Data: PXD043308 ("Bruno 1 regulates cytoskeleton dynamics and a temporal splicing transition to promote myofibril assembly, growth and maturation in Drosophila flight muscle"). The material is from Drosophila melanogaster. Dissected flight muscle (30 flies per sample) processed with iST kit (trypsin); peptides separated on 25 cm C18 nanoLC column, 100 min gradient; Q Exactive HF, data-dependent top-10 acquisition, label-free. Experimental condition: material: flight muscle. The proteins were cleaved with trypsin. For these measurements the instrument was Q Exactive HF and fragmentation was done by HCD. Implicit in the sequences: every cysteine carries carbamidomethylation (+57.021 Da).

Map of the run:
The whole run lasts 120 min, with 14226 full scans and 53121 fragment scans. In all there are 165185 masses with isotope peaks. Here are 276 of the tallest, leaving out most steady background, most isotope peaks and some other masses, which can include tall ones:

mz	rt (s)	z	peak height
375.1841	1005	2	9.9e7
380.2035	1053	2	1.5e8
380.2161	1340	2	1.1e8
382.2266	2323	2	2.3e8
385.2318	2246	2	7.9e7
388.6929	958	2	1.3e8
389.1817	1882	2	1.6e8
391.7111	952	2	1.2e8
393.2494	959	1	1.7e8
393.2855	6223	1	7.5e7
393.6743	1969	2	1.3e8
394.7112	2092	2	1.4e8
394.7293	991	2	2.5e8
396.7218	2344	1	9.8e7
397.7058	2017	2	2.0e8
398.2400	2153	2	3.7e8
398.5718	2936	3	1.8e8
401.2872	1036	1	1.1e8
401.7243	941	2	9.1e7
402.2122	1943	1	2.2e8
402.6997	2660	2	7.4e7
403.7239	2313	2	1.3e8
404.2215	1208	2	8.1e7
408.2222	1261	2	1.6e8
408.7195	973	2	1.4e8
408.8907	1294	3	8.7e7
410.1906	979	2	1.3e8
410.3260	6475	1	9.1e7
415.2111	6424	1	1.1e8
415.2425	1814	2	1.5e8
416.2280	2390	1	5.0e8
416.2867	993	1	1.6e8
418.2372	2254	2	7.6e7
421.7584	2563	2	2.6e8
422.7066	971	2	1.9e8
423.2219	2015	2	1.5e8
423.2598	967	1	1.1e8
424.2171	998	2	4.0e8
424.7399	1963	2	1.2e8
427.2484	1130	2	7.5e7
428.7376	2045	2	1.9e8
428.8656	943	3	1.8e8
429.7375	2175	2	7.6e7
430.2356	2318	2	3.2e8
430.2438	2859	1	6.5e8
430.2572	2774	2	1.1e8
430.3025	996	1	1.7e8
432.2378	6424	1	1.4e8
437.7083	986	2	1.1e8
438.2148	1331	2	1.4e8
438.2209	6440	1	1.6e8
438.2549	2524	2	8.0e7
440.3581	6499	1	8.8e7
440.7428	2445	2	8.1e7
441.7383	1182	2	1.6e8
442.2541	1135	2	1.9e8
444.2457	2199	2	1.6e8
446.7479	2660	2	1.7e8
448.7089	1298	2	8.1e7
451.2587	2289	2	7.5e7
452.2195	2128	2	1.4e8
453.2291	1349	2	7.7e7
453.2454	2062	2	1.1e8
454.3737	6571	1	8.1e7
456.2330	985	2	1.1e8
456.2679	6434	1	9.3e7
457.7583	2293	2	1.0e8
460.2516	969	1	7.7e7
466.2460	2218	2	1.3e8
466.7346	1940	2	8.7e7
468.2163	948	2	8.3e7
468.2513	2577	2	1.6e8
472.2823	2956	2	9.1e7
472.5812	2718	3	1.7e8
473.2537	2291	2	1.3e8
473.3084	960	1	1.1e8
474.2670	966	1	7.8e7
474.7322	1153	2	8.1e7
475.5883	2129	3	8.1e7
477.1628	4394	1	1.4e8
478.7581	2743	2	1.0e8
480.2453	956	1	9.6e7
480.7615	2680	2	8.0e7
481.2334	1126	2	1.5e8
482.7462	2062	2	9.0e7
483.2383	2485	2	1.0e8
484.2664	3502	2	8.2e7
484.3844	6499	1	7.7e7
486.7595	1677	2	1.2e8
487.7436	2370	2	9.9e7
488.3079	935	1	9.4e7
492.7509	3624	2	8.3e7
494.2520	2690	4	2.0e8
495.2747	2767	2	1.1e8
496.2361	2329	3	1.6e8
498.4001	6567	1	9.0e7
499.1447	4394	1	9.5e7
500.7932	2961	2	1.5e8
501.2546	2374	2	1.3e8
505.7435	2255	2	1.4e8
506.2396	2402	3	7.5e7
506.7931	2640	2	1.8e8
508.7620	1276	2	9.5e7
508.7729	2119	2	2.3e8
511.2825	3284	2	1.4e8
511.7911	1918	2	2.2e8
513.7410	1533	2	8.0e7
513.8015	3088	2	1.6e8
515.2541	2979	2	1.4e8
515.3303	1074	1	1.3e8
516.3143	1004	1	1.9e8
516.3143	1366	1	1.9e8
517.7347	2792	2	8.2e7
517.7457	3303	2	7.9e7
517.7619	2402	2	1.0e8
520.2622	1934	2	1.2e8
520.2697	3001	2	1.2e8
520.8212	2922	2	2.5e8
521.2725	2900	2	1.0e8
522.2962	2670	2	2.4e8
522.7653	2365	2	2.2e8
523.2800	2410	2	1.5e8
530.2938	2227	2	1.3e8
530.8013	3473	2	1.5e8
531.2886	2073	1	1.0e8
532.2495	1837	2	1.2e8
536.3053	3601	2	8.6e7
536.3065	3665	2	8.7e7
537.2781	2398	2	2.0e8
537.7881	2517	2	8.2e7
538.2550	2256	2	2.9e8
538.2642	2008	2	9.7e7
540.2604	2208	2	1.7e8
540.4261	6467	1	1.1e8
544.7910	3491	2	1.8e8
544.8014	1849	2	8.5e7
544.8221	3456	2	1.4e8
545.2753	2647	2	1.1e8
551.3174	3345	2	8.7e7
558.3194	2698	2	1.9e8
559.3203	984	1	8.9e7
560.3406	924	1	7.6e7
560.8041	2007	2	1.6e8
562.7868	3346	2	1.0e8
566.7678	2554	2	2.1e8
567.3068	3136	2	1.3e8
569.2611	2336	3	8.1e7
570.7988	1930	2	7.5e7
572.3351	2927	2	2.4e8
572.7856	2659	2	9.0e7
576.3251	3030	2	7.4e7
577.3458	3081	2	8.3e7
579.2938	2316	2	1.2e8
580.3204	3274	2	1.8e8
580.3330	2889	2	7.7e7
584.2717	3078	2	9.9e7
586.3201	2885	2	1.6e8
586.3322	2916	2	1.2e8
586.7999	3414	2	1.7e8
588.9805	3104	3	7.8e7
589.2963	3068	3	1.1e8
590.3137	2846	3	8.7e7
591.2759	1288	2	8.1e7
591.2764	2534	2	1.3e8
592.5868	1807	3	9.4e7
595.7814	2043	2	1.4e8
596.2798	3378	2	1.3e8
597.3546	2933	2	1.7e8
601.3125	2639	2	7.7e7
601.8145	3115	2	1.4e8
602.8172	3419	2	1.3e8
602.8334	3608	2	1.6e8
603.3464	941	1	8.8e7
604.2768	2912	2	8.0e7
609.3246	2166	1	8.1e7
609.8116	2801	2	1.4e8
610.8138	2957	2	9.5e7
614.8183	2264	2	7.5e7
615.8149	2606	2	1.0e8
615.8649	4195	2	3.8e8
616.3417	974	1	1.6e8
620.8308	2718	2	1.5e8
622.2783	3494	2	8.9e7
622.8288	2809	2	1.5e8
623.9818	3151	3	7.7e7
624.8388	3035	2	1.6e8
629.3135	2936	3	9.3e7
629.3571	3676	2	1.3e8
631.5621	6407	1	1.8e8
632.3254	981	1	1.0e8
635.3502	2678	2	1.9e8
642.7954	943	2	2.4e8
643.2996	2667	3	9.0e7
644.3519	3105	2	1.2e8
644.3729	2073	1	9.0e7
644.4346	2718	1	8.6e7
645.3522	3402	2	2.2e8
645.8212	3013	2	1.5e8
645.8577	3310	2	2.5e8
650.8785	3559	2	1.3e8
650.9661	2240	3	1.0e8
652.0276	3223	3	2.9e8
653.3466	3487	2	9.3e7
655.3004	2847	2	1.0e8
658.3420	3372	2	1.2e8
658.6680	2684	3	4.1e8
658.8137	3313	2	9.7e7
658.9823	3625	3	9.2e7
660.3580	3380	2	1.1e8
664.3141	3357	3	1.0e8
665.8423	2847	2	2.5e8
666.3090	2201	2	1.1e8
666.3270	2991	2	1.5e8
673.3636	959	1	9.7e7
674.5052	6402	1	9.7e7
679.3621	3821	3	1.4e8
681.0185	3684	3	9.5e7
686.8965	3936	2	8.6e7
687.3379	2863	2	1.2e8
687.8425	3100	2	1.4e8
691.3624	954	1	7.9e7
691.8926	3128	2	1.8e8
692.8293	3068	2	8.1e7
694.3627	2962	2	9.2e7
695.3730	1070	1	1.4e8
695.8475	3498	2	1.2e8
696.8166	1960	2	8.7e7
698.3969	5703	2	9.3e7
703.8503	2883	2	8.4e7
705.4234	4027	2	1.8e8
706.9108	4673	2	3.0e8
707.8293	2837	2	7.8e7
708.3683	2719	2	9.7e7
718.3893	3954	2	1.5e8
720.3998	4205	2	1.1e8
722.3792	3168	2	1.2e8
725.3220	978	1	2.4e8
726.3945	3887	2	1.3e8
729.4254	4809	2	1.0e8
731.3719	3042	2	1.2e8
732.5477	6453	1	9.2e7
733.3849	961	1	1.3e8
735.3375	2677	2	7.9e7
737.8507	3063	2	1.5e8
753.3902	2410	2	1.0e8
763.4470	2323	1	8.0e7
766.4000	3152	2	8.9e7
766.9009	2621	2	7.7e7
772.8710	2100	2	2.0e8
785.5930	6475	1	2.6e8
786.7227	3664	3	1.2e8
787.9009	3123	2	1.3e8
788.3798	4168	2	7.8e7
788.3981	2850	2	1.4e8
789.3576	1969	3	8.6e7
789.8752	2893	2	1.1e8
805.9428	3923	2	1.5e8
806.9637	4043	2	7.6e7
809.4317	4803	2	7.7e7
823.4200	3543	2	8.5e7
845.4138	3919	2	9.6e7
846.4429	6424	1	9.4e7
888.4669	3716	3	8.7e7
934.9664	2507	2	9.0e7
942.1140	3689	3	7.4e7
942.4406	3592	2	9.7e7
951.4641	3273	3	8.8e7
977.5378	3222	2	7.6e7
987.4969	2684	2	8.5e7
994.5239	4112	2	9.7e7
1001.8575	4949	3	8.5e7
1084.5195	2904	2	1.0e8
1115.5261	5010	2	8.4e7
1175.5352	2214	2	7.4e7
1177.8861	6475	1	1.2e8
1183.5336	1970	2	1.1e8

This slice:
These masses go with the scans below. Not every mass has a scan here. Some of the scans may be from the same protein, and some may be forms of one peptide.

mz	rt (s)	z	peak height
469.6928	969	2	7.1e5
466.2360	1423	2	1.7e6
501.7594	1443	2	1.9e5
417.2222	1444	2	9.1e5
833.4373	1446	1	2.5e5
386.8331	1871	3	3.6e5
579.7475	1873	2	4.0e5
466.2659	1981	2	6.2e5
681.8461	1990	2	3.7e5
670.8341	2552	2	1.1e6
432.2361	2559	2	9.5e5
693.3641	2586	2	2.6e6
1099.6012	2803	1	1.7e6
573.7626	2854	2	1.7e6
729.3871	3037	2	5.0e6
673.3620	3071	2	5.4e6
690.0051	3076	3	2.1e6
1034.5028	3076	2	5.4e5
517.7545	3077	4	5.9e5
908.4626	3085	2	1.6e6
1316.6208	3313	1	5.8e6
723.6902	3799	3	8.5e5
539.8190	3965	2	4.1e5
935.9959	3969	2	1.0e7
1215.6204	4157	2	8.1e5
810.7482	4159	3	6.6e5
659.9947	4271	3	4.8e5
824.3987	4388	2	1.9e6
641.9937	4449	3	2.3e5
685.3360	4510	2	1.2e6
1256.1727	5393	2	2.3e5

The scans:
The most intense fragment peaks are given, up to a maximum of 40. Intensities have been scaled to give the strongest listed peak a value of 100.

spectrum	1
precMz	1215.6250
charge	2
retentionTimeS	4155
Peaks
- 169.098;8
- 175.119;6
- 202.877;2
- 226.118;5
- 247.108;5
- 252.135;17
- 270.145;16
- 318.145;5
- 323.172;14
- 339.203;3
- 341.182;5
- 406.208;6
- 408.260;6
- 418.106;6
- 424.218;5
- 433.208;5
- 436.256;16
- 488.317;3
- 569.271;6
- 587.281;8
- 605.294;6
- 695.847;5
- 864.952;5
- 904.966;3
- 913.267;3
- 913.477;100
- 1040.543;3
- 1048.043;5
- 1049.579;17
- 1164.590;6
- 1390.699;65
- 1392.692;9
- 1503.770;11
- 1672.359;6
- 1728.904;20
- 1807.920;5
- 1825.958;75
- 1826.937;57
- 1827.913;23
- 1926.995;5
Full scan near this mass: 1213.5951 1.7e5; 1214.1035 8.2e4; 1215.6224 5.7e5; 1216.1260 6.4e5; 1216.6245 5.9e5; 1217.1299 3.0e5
Annotated peaks: 175.119 is y1 | 488.317 is y4 | 1049.579 is y9 | 1164.590 is y10 | 1390.699 is y12 | 695.847 is y12^2+ | 1503.770 is y13 | 1728.904 is y15 | 864.952 is y15^2+ | 1825.958 is y16 | 913.477 is y16^2+ | 1926.995 is y17 | 1048.043 is y19^2+ | 433.208 is b4 | 605.294 is b6 | 1040.543 is b10 | 1807.920 is y16-H2O | 904.966 is y16-NH3^2+ | 247.108 is b2-H2O | 318.145 is b3-H2O | 587.281 is b6-H2O | 169.098 is int(AP) | 226.118 is int(PQ) | 252.135 is int(TAP-H2O) | 270.145 is int(TAP) | 323.172 is int(PPQ) | 339.203 is int(PQL) | 341.182 is int(TAPA) | 424.218 is int(TPPQ) | 436.256 is int(PPQL)
Matches: {"YTAPATPPQLPEDNQTFASLLR": "firm, 99%"}

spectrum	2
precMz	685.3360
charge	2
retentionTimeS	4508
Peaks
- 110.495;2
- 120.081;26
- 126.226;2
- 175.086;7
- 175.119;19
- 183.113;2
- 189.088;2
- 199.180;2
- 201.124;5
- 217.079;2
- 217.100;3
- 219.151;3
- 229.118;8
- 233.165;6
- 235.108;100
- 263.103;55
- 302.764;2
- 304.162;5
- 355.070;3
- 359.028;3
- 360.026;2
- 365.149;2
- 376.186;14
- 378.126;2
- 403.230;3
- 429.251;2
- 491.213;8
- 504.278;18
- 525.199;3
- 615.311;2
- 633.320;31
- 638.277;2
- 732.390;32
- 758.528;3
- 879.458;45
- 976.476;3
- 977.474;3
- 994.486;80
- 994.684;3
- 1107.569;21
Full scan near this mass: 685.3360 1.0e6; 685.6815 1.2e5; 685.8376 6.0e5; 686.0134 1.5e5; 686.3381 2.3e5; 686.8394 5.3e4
Annotated peaks: 175.119 is y1 | 304.162 is y2 | 403.230 is y3 | 504.278 is y4 | 633.320 is y5 | 732.390 is y6 | 879.458 is y7 | 994.486 is y8 | 1107.569 is y9 | 263.103 is b2 | 376.186 is b3 | 491.213 is b4 | 638.277 is b5 | 615.311 is y5-H2O | 976.476 is y8-H2O | 235.108 is a2 | 183.113 is int(TV-H2O) | 201.124 is int(TV) | 229.118 is int(ID) | 120.081 is imm F | 977.474 is y8-H2O M+1
Matches: {"DFIDFVETVER": "firm, 99%"}

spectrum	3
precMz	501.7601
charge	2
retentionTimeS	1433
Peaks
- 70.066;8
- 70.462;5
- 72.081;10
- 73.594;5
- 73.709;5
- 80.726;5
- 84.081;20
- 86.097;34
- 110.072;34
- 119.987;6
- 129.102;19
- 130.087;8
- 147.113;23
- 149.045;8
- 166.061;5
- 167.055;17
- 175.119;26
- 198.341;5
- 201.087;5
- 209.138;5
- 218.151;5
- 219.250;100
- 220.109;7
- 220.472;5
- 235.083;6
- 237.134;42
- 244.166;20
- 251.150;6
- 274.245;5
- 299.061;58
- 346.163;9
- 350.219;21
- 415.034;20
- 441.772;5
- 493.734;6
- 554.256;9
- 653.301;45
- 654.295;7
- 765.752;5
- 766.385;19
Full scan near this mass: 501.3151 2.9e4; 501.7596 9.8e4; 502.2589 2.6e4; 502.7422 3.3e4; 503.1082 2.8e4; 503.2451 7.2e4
Annotated peaks: 175.119 is y1 | 653.301 is y5 | 766.385 is y6 | 237.134 is b2 | 350.219 is b3 | 209.138 is a2 | 70.066 is imm P | 72.081 is imm V | 86.097 is imm L/I | 110.072 is imm H
Matches: {"VHLPEHDR": "good, 90%"}

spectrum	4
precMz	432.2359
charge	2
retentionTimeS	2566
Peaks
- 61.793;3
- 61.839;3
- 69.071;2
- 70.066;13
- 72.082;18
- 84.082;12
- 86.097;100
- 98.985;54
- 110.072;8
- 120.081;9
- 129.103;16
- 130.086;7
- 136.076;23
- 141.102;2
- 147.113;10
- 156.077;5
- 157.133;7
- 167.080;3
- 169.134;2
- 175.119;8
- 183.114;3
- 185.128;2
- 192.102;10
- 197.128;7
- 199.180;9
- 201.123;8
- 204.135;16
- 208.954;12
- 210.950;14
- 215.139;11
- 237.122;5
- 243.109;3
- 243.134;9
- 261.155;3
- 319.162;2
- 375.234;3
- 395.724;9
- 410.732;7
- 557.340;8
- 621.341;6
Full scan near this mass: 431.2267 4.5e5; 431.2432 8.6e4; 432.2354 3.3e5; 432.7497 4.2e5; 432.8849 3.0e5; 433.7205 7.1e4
Annotated peaks: 175.119 is y1 | 375.234 is y3 | 621.341 is y5 | 243.134 is b2 | 557.340 is y5-CH4SO | 215.139 is a2 | 72.082 is imm V | 86.097 is imm L/I
Matches: {"LEVM[Oxidation]LSR": "good, 90%"}

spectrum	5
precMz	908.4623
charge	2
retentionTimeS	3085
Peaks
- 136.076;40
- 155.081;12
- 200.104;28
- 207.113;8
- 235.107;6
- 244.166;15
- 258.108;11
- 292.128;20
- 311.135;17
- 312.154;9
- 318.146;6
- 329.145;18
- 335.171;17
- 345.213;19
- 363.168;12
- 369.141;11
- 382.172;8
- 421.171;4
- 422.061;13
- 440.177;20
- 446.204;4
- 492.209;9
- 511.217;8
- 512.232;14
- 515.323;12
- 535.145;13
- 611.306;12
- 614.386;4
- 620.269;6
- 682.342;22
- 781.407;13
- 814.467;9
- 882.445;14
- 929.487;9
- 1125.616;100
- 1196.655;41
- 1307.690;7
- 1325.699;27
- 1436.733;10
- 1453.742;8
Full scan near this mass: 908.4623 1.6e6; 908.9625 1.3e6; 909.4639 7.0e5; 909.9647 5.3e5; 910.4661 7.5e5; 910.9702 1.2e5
Annotated peaks: 244.166 is y2 | 345.213 is y3 | 515.323 is y5 | 614.386 is y6 | 814.467 is y8 | 929.487 is y9 | 1125.616 is y11 | 1196.655 is y12 | 1325.699 is y13 | 1453.742 is y14 | 200.104 is b3 | 363.168 is b4 | 620.269 is b6 | 1307.690 is y13-H2O | 1436.733 is y14-NH3 | 335.171 is a4 | 207.113 is int(AY-CO) | 235.107 is int(AY) | 258.108 is int(QE) | 292.128 is int(YQ) | 311.135 is int(QEA-H2O) | 312.154 is int(PVD) | 329.145 is int(QEA) | 421.171 is int(YQE) | 492.209 is int(AYQE) | 512.232 is int(PVDAE) | 611.306 is int(PVDAEV) | 136.076 is imm Y
Matches: {"GAAYQEAPVDAEVAVTPK": "firm, 99%"}

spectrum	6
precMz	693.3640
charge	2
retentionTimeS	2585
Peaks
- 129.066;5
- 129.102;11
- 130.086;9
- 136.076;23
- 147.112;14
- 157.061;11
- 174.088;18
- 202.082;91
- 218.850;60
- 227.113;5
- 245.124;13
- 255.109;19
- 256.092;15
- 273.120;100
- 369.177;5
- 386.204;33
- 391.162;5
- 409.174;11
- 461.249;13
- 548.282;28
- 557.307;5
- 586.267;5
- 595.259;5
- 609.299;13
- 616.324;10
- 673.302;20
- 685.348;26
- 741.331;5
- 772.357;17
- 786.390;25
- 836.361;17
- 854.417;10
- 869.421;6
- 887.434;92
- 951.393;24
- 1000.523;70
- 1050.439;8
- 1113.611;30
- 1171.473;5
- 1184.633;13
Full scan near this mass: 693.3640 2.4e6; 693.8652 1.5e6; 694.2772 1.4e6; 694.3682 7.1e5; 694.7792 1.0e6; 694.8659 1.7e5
Annotated peaks: 147.112 is y1 | 461.249 is y3 | 548.282 is y4 | 685.348 is y5 | 786.390 is y6 | 887.434 is y7 | 1000.523 is y8 | 1113.611 is y9 | 557.307 is y9^2+ | 1184.633 is y10 | 202.082 is b2 | 273.120 is b3 | 386.204 is b4 | 129.102 is y1-H2O | 130.086 is y1-NH3 | 869.421 is y7-H2O | 255.109 is b3-H2O | 256.092 is b3-NH3 | 369.177 is b4-NH3 | 174.088 is a2 | 245.124 is a3
Matches: {"NSALITTHSWQK": "firm, 99%"}

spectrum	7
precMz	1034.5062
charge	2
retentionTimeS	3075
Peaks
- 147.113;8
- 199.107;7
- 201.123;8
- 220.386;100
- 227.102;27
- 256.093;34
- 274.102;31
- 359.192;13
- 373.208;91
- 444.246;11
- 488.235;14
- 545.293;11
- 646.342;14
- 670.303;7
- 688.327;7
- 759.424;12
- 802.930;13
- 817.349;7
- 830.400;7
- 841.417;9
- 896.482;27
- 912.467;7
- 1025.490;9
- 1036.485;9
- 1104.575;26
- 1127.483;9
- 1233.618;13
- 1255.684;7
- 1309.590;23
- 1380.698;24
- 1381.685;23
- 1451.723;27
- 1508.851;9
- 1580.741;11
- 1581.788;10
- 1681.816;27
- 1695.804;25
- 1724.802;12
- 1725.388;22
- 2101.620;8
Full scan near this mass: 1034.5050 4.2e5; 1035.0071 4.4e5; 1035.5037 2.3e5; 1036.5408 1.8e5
Annotated peaks: 147.113 is y1 | 373.208 is y3 | 444.246 is y4 | 545.293 is y5 | 646.342 is y6 | 759.424 is y7 | 896.482 is y8 | 1104.575 is y10 | 1233.618 is y11 | 1380.698 is y12 | 1451.723 is y13 | 1580.741 is y14 | 1681.816 is y15 | 841.417 is y15^2+ | 274.102 is b3 | 488.235 is b5 | 688.327 is b7 | 1309.590 is b12 | 1695.804 is b16 | 256.093 is b3-H2O | 670.303 is b7-H2O | 1025.490 is precursor-H2O^2+ | 199.107 is int(PE-CO) | 227.102 is int(PE)
Matches: {"GTDITEAFEAHHLTTAPEK": "firm, 99%"}

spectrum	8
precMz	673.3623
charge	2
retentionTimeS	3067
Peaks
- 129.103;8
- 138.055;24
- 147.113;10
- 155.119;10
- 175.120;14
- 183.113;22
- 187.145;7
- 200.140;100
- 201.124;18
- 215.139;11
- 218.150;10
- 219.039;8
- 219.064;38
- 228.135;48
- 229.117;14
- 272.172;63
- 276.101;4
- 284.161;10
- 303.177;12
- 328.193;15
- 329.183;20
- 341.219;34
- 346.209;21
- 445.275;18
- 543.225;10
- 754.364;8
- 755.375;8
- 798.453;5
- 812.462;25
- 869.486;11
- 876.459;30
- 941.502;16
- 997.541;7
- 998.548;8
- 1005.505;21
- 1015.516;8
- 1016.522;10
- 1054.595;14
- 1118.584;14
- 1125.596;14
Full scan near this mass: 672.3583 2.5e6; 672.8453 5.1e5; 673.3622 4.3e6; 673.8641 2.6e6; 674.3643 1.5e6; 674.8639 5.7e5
Annotated peaks: 147.113 is y1 | 218.150 is y2 | 346.209 is y3 | 445.275 is y4 | 876.459 is y8 | 1005.505 is y9 | 1118.584 is y10 | 228.135 is b2 | 341.219 is b3 | 129.103 is y1-H2O | 201.124 is y2-NH3 | 329.183 is y3-NH3 | 328.193 is y6-NH3^2+ | 812.462 is y8-CH4SO | 941.502 is y9-CH4SO | 1054.595 is y10-CH4SO | 200.140 is a2
Matches: {"NLLEGM[Oxidation]NLVQAK": "firm, 99%"}

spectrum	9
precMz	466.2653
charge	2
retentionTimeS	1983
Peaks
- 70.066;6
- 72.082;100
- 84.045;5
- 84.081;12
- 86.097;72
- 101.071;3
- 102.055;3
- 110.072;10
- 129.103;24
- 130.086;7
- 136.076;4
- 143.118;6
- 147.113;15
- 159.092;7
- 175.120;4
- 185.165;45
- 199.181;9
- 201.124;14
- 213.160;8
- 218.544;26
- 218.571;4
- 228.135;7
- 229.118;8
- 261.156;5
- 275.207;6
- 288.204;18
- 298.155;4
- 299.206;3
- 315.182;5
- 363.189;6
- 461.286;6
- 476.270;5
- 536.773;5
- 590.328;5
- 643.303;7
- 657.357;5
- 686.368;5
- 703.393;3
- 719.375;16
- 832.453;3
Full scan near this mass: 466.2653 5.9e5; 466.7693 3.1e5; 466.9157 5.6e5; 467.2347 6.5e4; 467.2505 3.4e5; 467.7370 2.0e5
Annotated peaks: 147.113 is y1 | 275.207 is y2 | 461.286 is y3 | 590.328 is y4 | 719.375 is y5 | 832.453 is y6 | 213.160 is b2 | 129.103 is y1-H2O | 130.086 is y1-NH3 | 185.165 is a2 | 315.182 is int(WK) | 72.082 is imm V | 84.045 is imm E-H2O | 84.081 is imm K-NH3 | 86.097 is imm L/I | 102.055 is imm E | 159.092 is imm W
Matches: {"VIEEWKK": "firm, 99%"}

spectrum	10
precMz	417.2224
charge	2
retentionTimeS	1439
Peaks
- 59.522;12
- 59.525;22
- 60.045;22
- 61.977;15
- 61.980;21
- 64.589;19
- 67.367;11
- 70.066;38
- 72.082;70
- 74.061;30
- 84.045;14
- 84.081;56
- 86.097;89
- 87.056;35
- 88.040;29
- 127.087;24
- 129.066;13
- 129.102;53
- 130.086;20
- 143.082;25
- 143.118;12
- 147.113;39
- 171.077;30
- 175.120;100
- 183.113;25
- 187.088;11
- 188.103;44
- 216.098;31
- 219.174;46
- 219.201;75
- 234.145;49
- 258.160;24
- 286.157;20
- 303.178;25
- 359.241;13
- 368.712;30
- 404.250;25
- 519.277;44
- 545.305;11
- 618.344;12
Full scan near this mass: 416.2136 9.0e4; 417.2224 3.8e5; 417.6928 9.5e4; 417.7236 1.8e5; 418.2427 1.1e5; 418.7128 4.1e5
Annotated peaks: 147.113 is y1 | 234.145 is y2 | 404.250 is y4 | 519.277 is y5 | 618.344 is y6 | 216.098 is b2 | 129.102 is y1-H2O | 130.086 is y1-NH3 | 87.056 is a1 | 188.103 is a2 | 60.045 is imm S | 72.082 is imm V | 74.061 is imm T | 84.081 is imm K-NH3 | 86.097 is imm L/I | 88.040 is imm D
Matches: {"NTVDGISK": "firm, 99%"}

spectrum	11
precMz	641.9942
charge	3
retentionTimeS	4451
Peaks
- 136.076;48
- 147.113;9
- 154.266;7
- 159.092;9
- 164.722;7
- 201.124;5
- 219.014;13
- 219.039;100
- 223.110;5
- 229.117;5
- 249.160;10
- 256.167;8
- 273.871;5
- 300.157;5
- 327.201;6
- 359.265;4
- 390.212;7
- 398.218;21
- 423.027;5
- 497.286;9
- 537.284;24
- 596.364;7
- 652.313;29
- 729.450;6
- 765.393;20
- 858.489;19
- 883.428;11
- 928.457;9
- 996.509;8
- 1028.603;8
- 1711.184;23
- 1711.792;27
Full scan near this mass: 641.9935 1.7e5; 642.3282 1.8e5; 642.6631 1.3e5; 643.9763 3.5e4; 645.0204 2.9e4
Annotated peaks: 147.113 is y1 | 390.212 is y3 | 537.284 is y4 | 652.313 is y5 | 765.393 is y6 | 928.457 is y7 | 398.218 is b3 | 497.286 is b4 | 596.364 is b5 | 883.428 is b8 | 996.509 is b9 | 201.124 is int(DL-CO) | 229.117 is int(DL) | 256.167 is int(VVG) | 136.076 is imm Y | 159.092 is imm W
Matches: {"IFHVVGDDLYIDFGWK": "firm, 99%"}

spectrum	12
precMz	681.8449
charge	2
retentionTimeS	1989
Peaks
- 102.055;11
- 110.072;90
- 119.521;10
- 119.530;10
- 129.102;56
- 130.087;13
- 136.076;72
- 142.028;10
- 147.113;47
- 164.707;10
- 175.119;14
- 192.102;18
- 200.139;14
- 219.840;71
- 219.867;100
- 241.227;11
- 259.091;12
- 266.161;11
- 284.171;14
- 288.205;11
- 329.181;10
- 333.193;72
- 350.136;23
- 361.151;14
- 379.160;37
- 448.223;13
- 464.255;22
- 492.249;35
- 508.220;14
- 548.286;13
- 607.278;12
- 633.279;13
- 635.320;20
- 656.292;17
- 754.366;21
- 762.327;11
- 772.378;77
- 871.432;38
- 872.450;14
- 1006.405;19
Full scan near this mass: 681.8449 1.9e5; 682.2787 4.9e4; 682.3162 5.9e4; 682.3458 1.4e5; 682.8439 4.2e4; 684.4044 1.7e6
Annotated peaks: 147.113 is y1 | 284.171 is y2 | 548.286 is y4 | 635.320 is y5 | 772.378 is y6 | 871.432 is y7 | 379.160 is b3 | 492.249 is b4 | 129.102 is y1-H2O | 130.087 is y1-NH3 | 266.161 is y2-H2O | 754.366 is y6-H2O | 361.151 is b3-H2O | 464.255 is a4 | 329.181 is int(TNL) | 110.072 is imm H | 136.076 is imm Y
Matches: {"YTNLVHSTYHK": "firm, 99%"}

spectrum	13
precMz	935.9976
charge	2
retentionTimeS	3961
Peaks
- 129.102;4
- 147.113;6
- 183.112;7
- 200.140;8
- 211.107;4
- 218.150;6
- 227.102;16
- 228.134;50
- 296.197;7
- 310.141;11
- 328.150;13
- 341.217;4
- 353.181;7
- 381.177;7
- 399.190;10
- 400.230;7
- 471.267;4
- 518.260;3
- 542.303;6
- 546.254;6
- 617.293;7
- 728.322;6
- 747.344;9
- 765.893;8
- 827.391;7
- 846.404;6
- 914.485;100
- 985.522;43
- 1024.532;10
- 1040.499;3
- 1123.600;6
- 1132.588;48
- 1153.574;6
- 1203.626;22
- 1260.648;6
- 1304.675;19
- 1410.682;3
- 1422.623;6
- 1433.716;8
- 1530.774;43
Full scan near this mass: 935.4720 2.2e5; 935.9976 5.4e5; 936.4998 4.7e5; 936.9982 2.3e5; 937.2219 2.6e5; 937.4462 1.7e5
Annotated peaks: 400.230 is y4 | 471.267 is y5 | 542.303 is y6 | 914.485 is y9 | 985.522 is y10 | 1132.588 is y11 | 1203.626 is y12 | 1304.675 is y13 | 1433.716 is y14 | 1530.774 is y15 | 765.893 is y15^2+ | 228.134 is b2 | 341.217 is b3 | 211.107 is b2-NH3 | 200.140 is a2 | 227.102 is int(PE) | 310.141 is int(PET-H2O) | 328.150 is int(PET) | 399.190 is int(PETA) | 546.254 is int(PETAF) | 617.293 is int(PETAFA)
Matches: {"LNLPETAFAPQFAAGPAR": "firm, 99%"}

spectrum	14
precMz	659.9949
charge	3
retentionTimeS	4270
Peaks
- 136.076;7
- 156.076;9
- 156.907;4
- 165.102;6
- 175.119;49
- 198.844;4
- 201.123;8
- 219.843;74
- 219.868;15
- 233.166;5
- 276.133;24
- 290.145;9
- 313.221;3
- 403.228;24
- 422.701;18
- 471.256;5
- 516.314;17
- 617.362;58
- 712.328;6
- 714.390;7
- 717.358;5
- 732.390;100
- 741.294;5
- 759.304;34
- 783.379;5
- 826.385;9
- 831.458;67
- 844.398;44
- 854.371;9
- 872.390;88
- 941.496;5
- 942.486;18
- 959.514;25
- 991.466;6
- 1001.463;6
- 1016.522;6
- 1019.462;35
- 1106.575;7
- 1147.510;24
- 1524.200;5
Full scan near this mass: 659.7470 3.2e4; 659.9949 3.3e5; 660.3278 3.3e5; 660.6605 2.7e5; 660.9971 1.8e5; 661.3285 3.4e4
Annotated peaks: 175.119 is y1 | 290.145 is y2 | 403.228 is y3 | 516.314 is y4 | 617.362 is y5 | 732.390 is y6 | 831.458 is y7 | 959.514 is y8 | 1106.575 is y9 | 759.304 is b6 | 872.390 is b7 | 1019.462 is b8 | 1147.510 is b9 | 941.496 is y8-H2O | 942.486 is y8-NH3 | 471.256 is y8-H2O^2+ | 741.294 is b6-H2O | 854.371 is b7-H2O | 844.398 is a7 | 991.466 is a8 | 276.133 is int(FQ)
Matches: {"EDRDWGLFQVDTIIDR": "firm, 99%"}

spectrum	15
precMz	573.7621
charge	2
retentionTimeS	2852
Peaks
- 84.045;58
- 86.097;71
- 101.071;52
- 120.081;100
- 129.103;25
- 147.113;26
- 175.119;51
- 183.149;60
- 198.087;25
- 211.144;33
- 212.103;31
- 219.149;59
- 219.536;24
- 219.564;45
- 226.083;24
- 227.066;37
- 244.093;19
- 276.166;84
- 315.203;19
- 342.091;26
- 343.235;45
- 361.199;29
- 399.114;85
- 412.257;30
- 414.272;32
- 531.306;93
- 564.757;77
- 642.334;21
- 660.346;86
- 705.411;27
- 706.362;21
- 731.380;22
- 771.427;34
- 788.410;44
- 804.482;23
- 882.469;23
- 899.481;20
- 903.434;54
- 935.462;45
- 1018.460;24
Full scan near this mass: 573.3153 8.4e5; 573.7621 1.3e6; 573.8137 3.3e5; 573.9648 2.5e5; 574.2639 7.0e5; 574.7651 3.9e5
Annotated peaks: 175.119 is y1 | 361.199 is y2 | 531.306 is y4 | 660.346 is y5 | 731.380 is y6 | 788.410 is y7 | 903.434 is y8 | 1018.460 is y9 | 244.093 is b2 | 642.334 is y5-H2O | 226.083 is b2-H2O | 227.066 is b2-NH3 | 342.091 is b3-NH3 | 399.114 is b4-NH3 | 101.071 is a1 | 564.757 is precursor-H2O^2+ | 84.045 is imm E-H2O | 86.097 is imm L/I
Matches: {"QDDGAEGLWR": "firm, 99%"}
Likely also present: VFQDEIAPVK (2+), giving 147.113 is y1 | 343.235 is y3 | 414.272 is y4 | 771.427 is y7 | 899.481 is y8

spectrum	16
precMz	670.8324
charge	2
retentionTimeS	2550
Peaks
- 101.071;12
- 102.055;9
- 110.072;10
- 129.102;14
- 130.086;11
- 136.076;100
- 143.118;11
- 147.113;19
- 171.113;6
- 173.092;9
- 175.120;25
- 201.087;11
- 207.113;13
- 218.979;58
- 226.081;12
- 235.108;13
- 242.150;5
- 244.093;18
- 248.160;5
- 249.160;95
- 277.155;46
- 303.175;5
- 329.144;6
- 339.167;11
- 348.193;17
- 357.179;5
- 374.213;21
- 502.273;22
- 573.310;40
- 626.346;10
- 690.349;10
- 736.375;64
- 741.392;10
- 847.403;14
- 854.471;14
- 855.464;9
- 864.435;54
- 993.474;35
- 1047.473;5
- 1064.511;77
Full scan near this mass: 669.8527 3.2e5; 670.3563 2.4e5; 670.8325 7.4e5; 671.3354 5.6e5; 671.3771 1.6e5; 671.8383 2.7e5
Annotated peaks: 175.120 is y1 | 303.175 is y2 | 374.213 is y3 | 502.273 is y4 | 573.310 is y5 | 736.375 is y6 | 864.435 is y7 | 993.474 is y8 | 1064.511 is y9 | 277.155 is b2 | 348.193 is b3 | 847.403 is y7-NH3 | 1047.473 is y9-NH3 | 249.160 is a2 | 173.092 is int(AE-CO) | 201.087 is int(AE) | 207.113 is int(YA-CO) | 235.108 is int(YA) | 329.144 is int(AEQ) | 101.071 is imm Q | 102.055 is imm E | 136.076 is imm Y
Matches: {"LYAEQYAQAQR": "firm, 99%"}

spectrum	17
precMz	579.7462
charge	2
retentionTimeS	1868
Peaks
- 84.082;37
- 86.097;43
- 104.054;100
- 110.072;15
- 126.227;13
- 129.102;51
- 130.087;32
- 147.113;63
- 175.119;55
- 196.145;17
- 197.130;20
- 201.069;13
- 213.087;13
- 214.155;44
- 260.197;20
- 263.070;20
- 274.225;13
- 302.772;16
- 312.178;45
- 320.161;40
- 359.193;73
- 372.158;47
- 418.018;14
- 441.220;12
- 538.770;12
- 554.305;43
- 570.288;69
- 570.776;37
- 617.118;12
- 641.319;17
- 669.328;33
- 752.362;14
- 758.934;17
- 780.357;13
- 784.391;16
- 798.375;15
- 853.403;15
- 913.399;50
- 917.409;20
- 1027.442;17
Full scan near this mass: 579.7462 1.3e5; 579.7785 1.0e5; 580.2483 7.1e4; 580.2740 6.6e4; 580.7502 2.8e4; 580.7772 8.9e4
Annotated peaks: 175.119 is y1 | 312.178 is y2 | 441.220 is y3 | 554.305 is y4 | 669.328 is y5 | 798.375 is y6 | 913.399 is y7 | 1027.442 is y8 | 780.357 is y6-H2O | 86.097 is imm L/I | 104.054 is imm M | 110.072 is imm H
Matches: {"MNDEDLEHR": "firm, 99%"}

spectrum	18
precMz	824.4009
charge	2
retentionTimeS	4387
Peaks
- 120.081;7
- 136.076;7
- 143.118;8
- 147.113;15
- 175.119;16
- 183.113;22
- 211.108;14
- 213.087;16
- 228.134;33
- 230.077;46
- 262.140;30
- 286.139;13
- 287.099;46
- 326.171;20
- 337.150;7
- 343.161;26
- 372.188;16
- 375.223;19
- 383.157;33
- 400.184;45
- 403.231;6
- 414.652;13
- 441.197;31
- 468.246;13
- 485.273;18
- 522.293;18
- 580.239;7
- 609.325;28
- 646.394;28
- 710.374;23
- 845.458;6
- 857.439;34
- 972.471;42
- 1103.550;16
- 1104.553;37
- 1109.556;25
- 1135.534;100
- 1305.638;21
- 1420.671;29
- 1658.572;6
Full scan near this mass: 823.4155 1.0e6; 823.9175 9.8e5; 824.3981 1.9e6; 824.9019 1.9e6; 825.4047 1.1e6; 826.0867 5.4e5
Annotated peaks: 147.113 is y1 | 262.140 is y2 | 375.223 is y3 | 522.293 is y4 | 609.325 is y5 | 710.374 is y6 | 857.439 is y7 | 972.471 is y8 | 1135.534 is y9 | 1305.638 is y11 | 1420.671 is y12 | 228.134 is b2 | 343.161 is b3 | 400.184 is b4 | 211.108 is b2-NH3 | 383.157 is b4-NH3 | 372.188 is a4 | 230.077 is int(ND) | 286.139 is int(DGI) | 287.099 is int(NDG) | 120.081 is imm F | 136.076 is imm Y
Matches: {"INDGIYDFTSFIDK": "firm, 99%"}

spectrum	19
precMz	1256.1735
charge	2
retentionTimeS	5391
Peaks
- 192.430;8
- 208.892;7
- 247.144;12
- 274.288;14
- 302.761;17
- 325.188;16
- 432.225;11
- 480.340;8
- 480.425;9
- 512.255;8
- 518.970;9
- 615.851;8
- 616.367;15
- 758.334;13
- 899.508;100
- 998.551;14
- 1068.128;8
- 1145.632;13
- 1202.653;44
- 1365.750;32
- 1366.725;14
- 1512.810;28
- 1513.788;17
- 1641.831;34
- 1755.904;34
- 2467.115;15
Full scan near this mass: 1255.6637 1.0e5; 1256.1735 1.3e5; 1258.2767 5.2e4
Annotated peaks: 616.367 is y5 | 899.508 is y7 | 1145.632 is y9 | 1202.653 is y10 | 1365.750 is y11 | 1512.810 is y12 | 1641.831 is y13 | 247.144 is b2 | 432.225 is b4 | 512.255 is b5-NH3 | 325.188 is int(PVQ)
Matches: {"VFANPVQLEFYGFVPWSIIQR isolated at M+1": "good, 90%"}

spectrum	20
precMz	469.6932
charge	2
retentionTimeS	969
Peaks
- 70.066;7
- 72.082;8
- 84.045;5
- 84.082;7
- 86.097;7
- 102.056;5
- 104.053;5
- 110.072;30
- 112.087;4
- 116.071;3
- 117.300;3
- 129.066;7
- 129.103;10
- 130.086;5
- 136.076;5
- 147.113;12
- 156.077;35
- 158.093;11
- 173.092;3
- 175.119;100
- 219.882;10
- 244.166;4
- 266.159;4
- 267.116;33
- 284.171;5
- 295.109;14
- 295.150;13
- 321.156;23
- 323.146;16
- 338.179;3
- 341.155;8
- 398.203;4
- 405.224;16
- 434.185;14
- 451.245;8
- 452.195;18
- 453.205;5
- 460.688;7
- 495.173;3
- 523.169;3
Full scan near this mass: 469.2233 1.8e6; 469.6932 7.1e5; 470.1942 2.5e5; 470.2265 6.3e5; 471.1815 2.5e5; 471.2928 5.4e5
Annotated peaks: none made
Matches: unassigned

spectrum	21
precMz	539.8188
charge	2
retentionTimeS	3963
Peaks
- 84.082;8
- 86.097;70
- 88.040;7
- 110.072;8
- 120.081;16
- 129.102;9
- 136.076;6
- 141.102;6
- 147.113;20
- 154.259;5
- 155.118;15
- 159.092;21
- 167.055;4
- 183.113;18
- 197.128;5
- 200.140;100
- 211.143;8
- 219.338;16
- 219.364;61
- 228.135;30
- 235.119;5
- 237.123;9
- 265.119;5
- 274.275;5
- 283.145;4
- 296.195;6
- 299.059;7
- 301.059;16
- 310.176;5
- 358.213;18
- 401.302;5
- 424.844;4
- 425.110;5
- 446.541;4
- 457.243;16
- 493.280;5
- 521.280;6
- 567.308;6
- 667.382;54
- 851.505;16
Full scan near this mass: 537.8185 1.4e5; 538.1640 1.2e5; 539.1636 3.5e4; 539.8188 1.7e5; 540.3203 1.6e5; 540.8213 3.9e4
Annotated peaks: 147.113 is y1 | 310.176 is y2 | 457.243 is y3 | 667.382 is y5 | 851.505 is y7 | 228.135 is b2 | 129.102 is y1-H2O | 200.140 is a2 | 211.143 is int(IP) | 358.213 is int(PLF) | 521.280 is int(PLFY) | 84.082 is imm K-NH3 | 86.097 is imm L/I | 120.081 is imm F | 136.076 is imm Y
Matches: {"NIAIPLFYK": "firm, 99%"}

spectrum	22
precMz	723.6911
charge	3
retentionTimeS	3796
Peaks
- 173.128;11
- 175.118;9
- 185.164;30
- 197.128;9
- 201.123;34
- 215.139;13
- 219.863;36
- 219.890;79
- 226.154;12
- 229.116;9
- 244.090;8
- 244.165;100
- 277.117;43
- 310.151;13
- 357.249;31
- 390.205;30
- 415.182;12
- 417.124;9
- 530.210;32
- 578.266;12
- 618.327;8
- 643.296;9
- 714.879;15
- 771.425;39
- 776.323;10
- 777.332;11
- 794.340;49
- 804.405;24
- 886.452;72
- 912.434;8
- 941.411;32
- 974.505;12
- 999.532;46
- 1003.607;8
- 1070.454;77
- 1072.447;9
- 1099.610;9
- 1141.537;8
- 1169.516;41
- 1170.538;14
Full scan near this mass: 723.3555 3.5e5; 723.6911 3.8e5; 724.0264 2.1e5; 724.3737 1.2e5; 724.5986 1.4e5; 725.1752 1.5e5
Annotated peaks: 244.165 is y2 | 357.249 is y3 | 771.425 is y7 | 886.452 is y8 | 999.532 is y9 | 310.151 is b3 | 578.266 is b6 | 794.340 is b8 | 941.411 is b9 | 1070.454 is b10 | 1169.516 is b11 | 226.154 is y2-H2O | 201.123 is int(EV-CO) | 229.116 is int(EV) | 277.117 is int(EF) | 415.182 is int(LDGE) | 417.124 is int(DGED)
Matches: {"THAGPNSEFEVLDGEDILPK isolated at M+1": "firm, 99%"}

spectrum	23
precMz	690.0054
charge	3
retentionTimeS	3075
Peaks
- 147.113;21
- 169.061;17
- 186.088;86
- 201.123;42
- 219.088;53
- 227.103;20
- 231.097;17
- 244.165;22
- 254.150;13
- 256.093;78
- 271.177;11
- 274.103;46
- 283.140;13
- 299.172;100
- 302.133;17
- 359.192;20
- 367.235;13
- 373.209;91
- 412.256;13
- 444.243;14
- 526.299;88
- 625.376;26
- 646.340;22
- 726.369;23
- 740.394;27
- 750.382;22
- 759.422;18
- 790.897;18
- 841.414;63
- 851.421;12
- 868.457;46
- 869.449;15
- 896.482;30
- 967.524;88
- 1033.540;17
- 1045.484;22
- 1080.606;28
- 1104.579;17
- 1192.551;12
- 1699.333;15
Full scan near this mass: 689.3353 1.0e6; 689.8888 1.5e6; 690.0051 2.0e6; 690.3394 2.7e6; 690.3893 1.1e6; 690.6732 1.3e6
Same neutral mass as scan 7, at another charge and at about the same time. Recurring here: scan 7's y1, y3, y4, y6, y7, y8, y10 and y15^2+.
Annotated peaks: 147.113 is y1 | 373.209 is y3 | 444.243 is y4 | 646.340 is y6 | 759.422 is y7 | 896.482 is y8 | 1033.540 is y9 | 1104.579 is y10 | 726.369 is y13^2+ | 790.897 is y14^2+ | 841.414 is y15^2+ | 274.103 is b3 | 256.093 is b3-H2O | 302.133 is int(TEA)
Matches: {"GTDITEAFEAHHLTTAPEK": "firm, 99%"}
Likely also present: ANLIVQDVPNAPK (2+), giving 186.088 is b2 | 244.165 is y2 | 299.172 is b3 | 412.256 is b4 | 526.299 is y5 | 740.394 is y7 | 868.457 is y8 | 967.524 is y9 | 1080.606 is y10

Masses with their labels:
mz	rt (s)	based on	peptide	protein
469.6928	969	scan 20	unknown	-
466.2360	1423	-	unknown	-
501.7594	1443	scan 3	VHLPEHDR	OtopLa
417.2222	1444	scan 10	NTVDGISK	OtopLa
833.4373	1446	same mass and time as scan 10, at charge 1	NTVDGISK	OtopLa
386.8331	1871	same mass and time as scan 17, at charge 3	MNDEDLEHR	OtopLa
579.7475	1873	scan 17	MNDEDLEHR	OtopLa
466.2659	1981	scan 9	VIEEWKK	Cyt-b5-r
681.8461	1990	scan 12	YTNLVHSTYHK	Jheh1
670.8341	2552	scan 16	LYAEQYAQAQR	Jheh1
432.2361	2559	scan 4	LEVM[Oxidation]LSR	OtopLa
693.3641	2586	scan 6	NSALITTHSWQK	Cyt-b5-r
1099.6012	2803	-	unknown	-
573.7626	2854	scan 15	QDDGAEGLWR	Cyt-b5-r
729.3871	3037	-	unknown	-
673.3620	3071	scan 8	NLLEGM[Oxidation]NLVQAK	mRpL12
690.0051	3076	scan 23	GTDITEAFEAHHLTTAPEK	Cyt-b5-r
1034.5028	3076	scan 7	GTDITEAFEAHHLTTAPEK	Cyt-b5-r
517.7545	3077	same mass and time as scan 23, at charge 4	GTDITEAFEAHHLTTAPEK	Cyt-b5-r
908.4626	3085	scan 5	GAAYQEAPVDAEVAVTPK	OtopLa
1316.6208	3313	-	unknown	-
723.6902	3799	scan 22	THAGPNSEFEVLDGEDILPK isolated at M+1	OtopLa
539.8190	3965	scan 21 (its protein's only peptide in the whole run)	NIAIPLFYK	GstE9-RA (rests on one peptide)
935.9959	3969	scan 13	LNLPETAFAPQFAAGPAR	mRpL12
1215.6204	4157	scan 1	YTAPATPPQLPEDNQTFASLLR	mRpS28
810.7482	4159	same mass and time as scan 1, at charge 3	YTAPATPPQLPEDNQTFASLLR	mRpS28
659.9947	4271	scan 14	EDRDWGLFQVDTIIDR	Cyt-b5-r
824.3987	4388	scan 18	INDGIYDFTSFIDK	Cyt-b5-r
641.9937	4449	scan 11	IFHVVGDDLYIDFGWK	mRpS28
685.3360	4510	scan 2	DFIDFVETVER	Jheh1
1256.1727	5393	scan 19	VFANPVQLEFYGFVPWSIIQR isolated at M+1	OtopLa

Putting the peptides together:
- Scans 1 and 11: 2 peptides of RH13070p (mRpS28, Q8SX15). These scans cover residues 66-87 and 106-121 of its 194 residues.
- Scans 2, 12 and 16: 3 peptides of Epoxide hydrolase (Jheh1, C8AXY5). These scans cover residues 386-396, 430-440 and 457-467 of its 474 residues.
- Scans 3, 4, 5, 10, 17, 19 and 22: 7 peptides of Otopetrin-like a, isoform A (OtopLa, Q9W4A6). These scans cover residues 168-185, 334-353, 368-375, 661-676, 830-837 and 866-886 of its 916 residues.
- Scans 6, 7, 9, 14, 15, 18 and 23: 6 peptides of Cytochrome b5-related protein (Cyt-b5-r, P19967). These scans cover residues 2-8, 20-31, 35-58, 71-89 and 342-357 of its 436 residues.
- Scans 8 and 13: 2 peptides of GM03767p (mRpL12, Q9VSR5). These scans cover residues 78-95 and 135-146 of its 182 residues.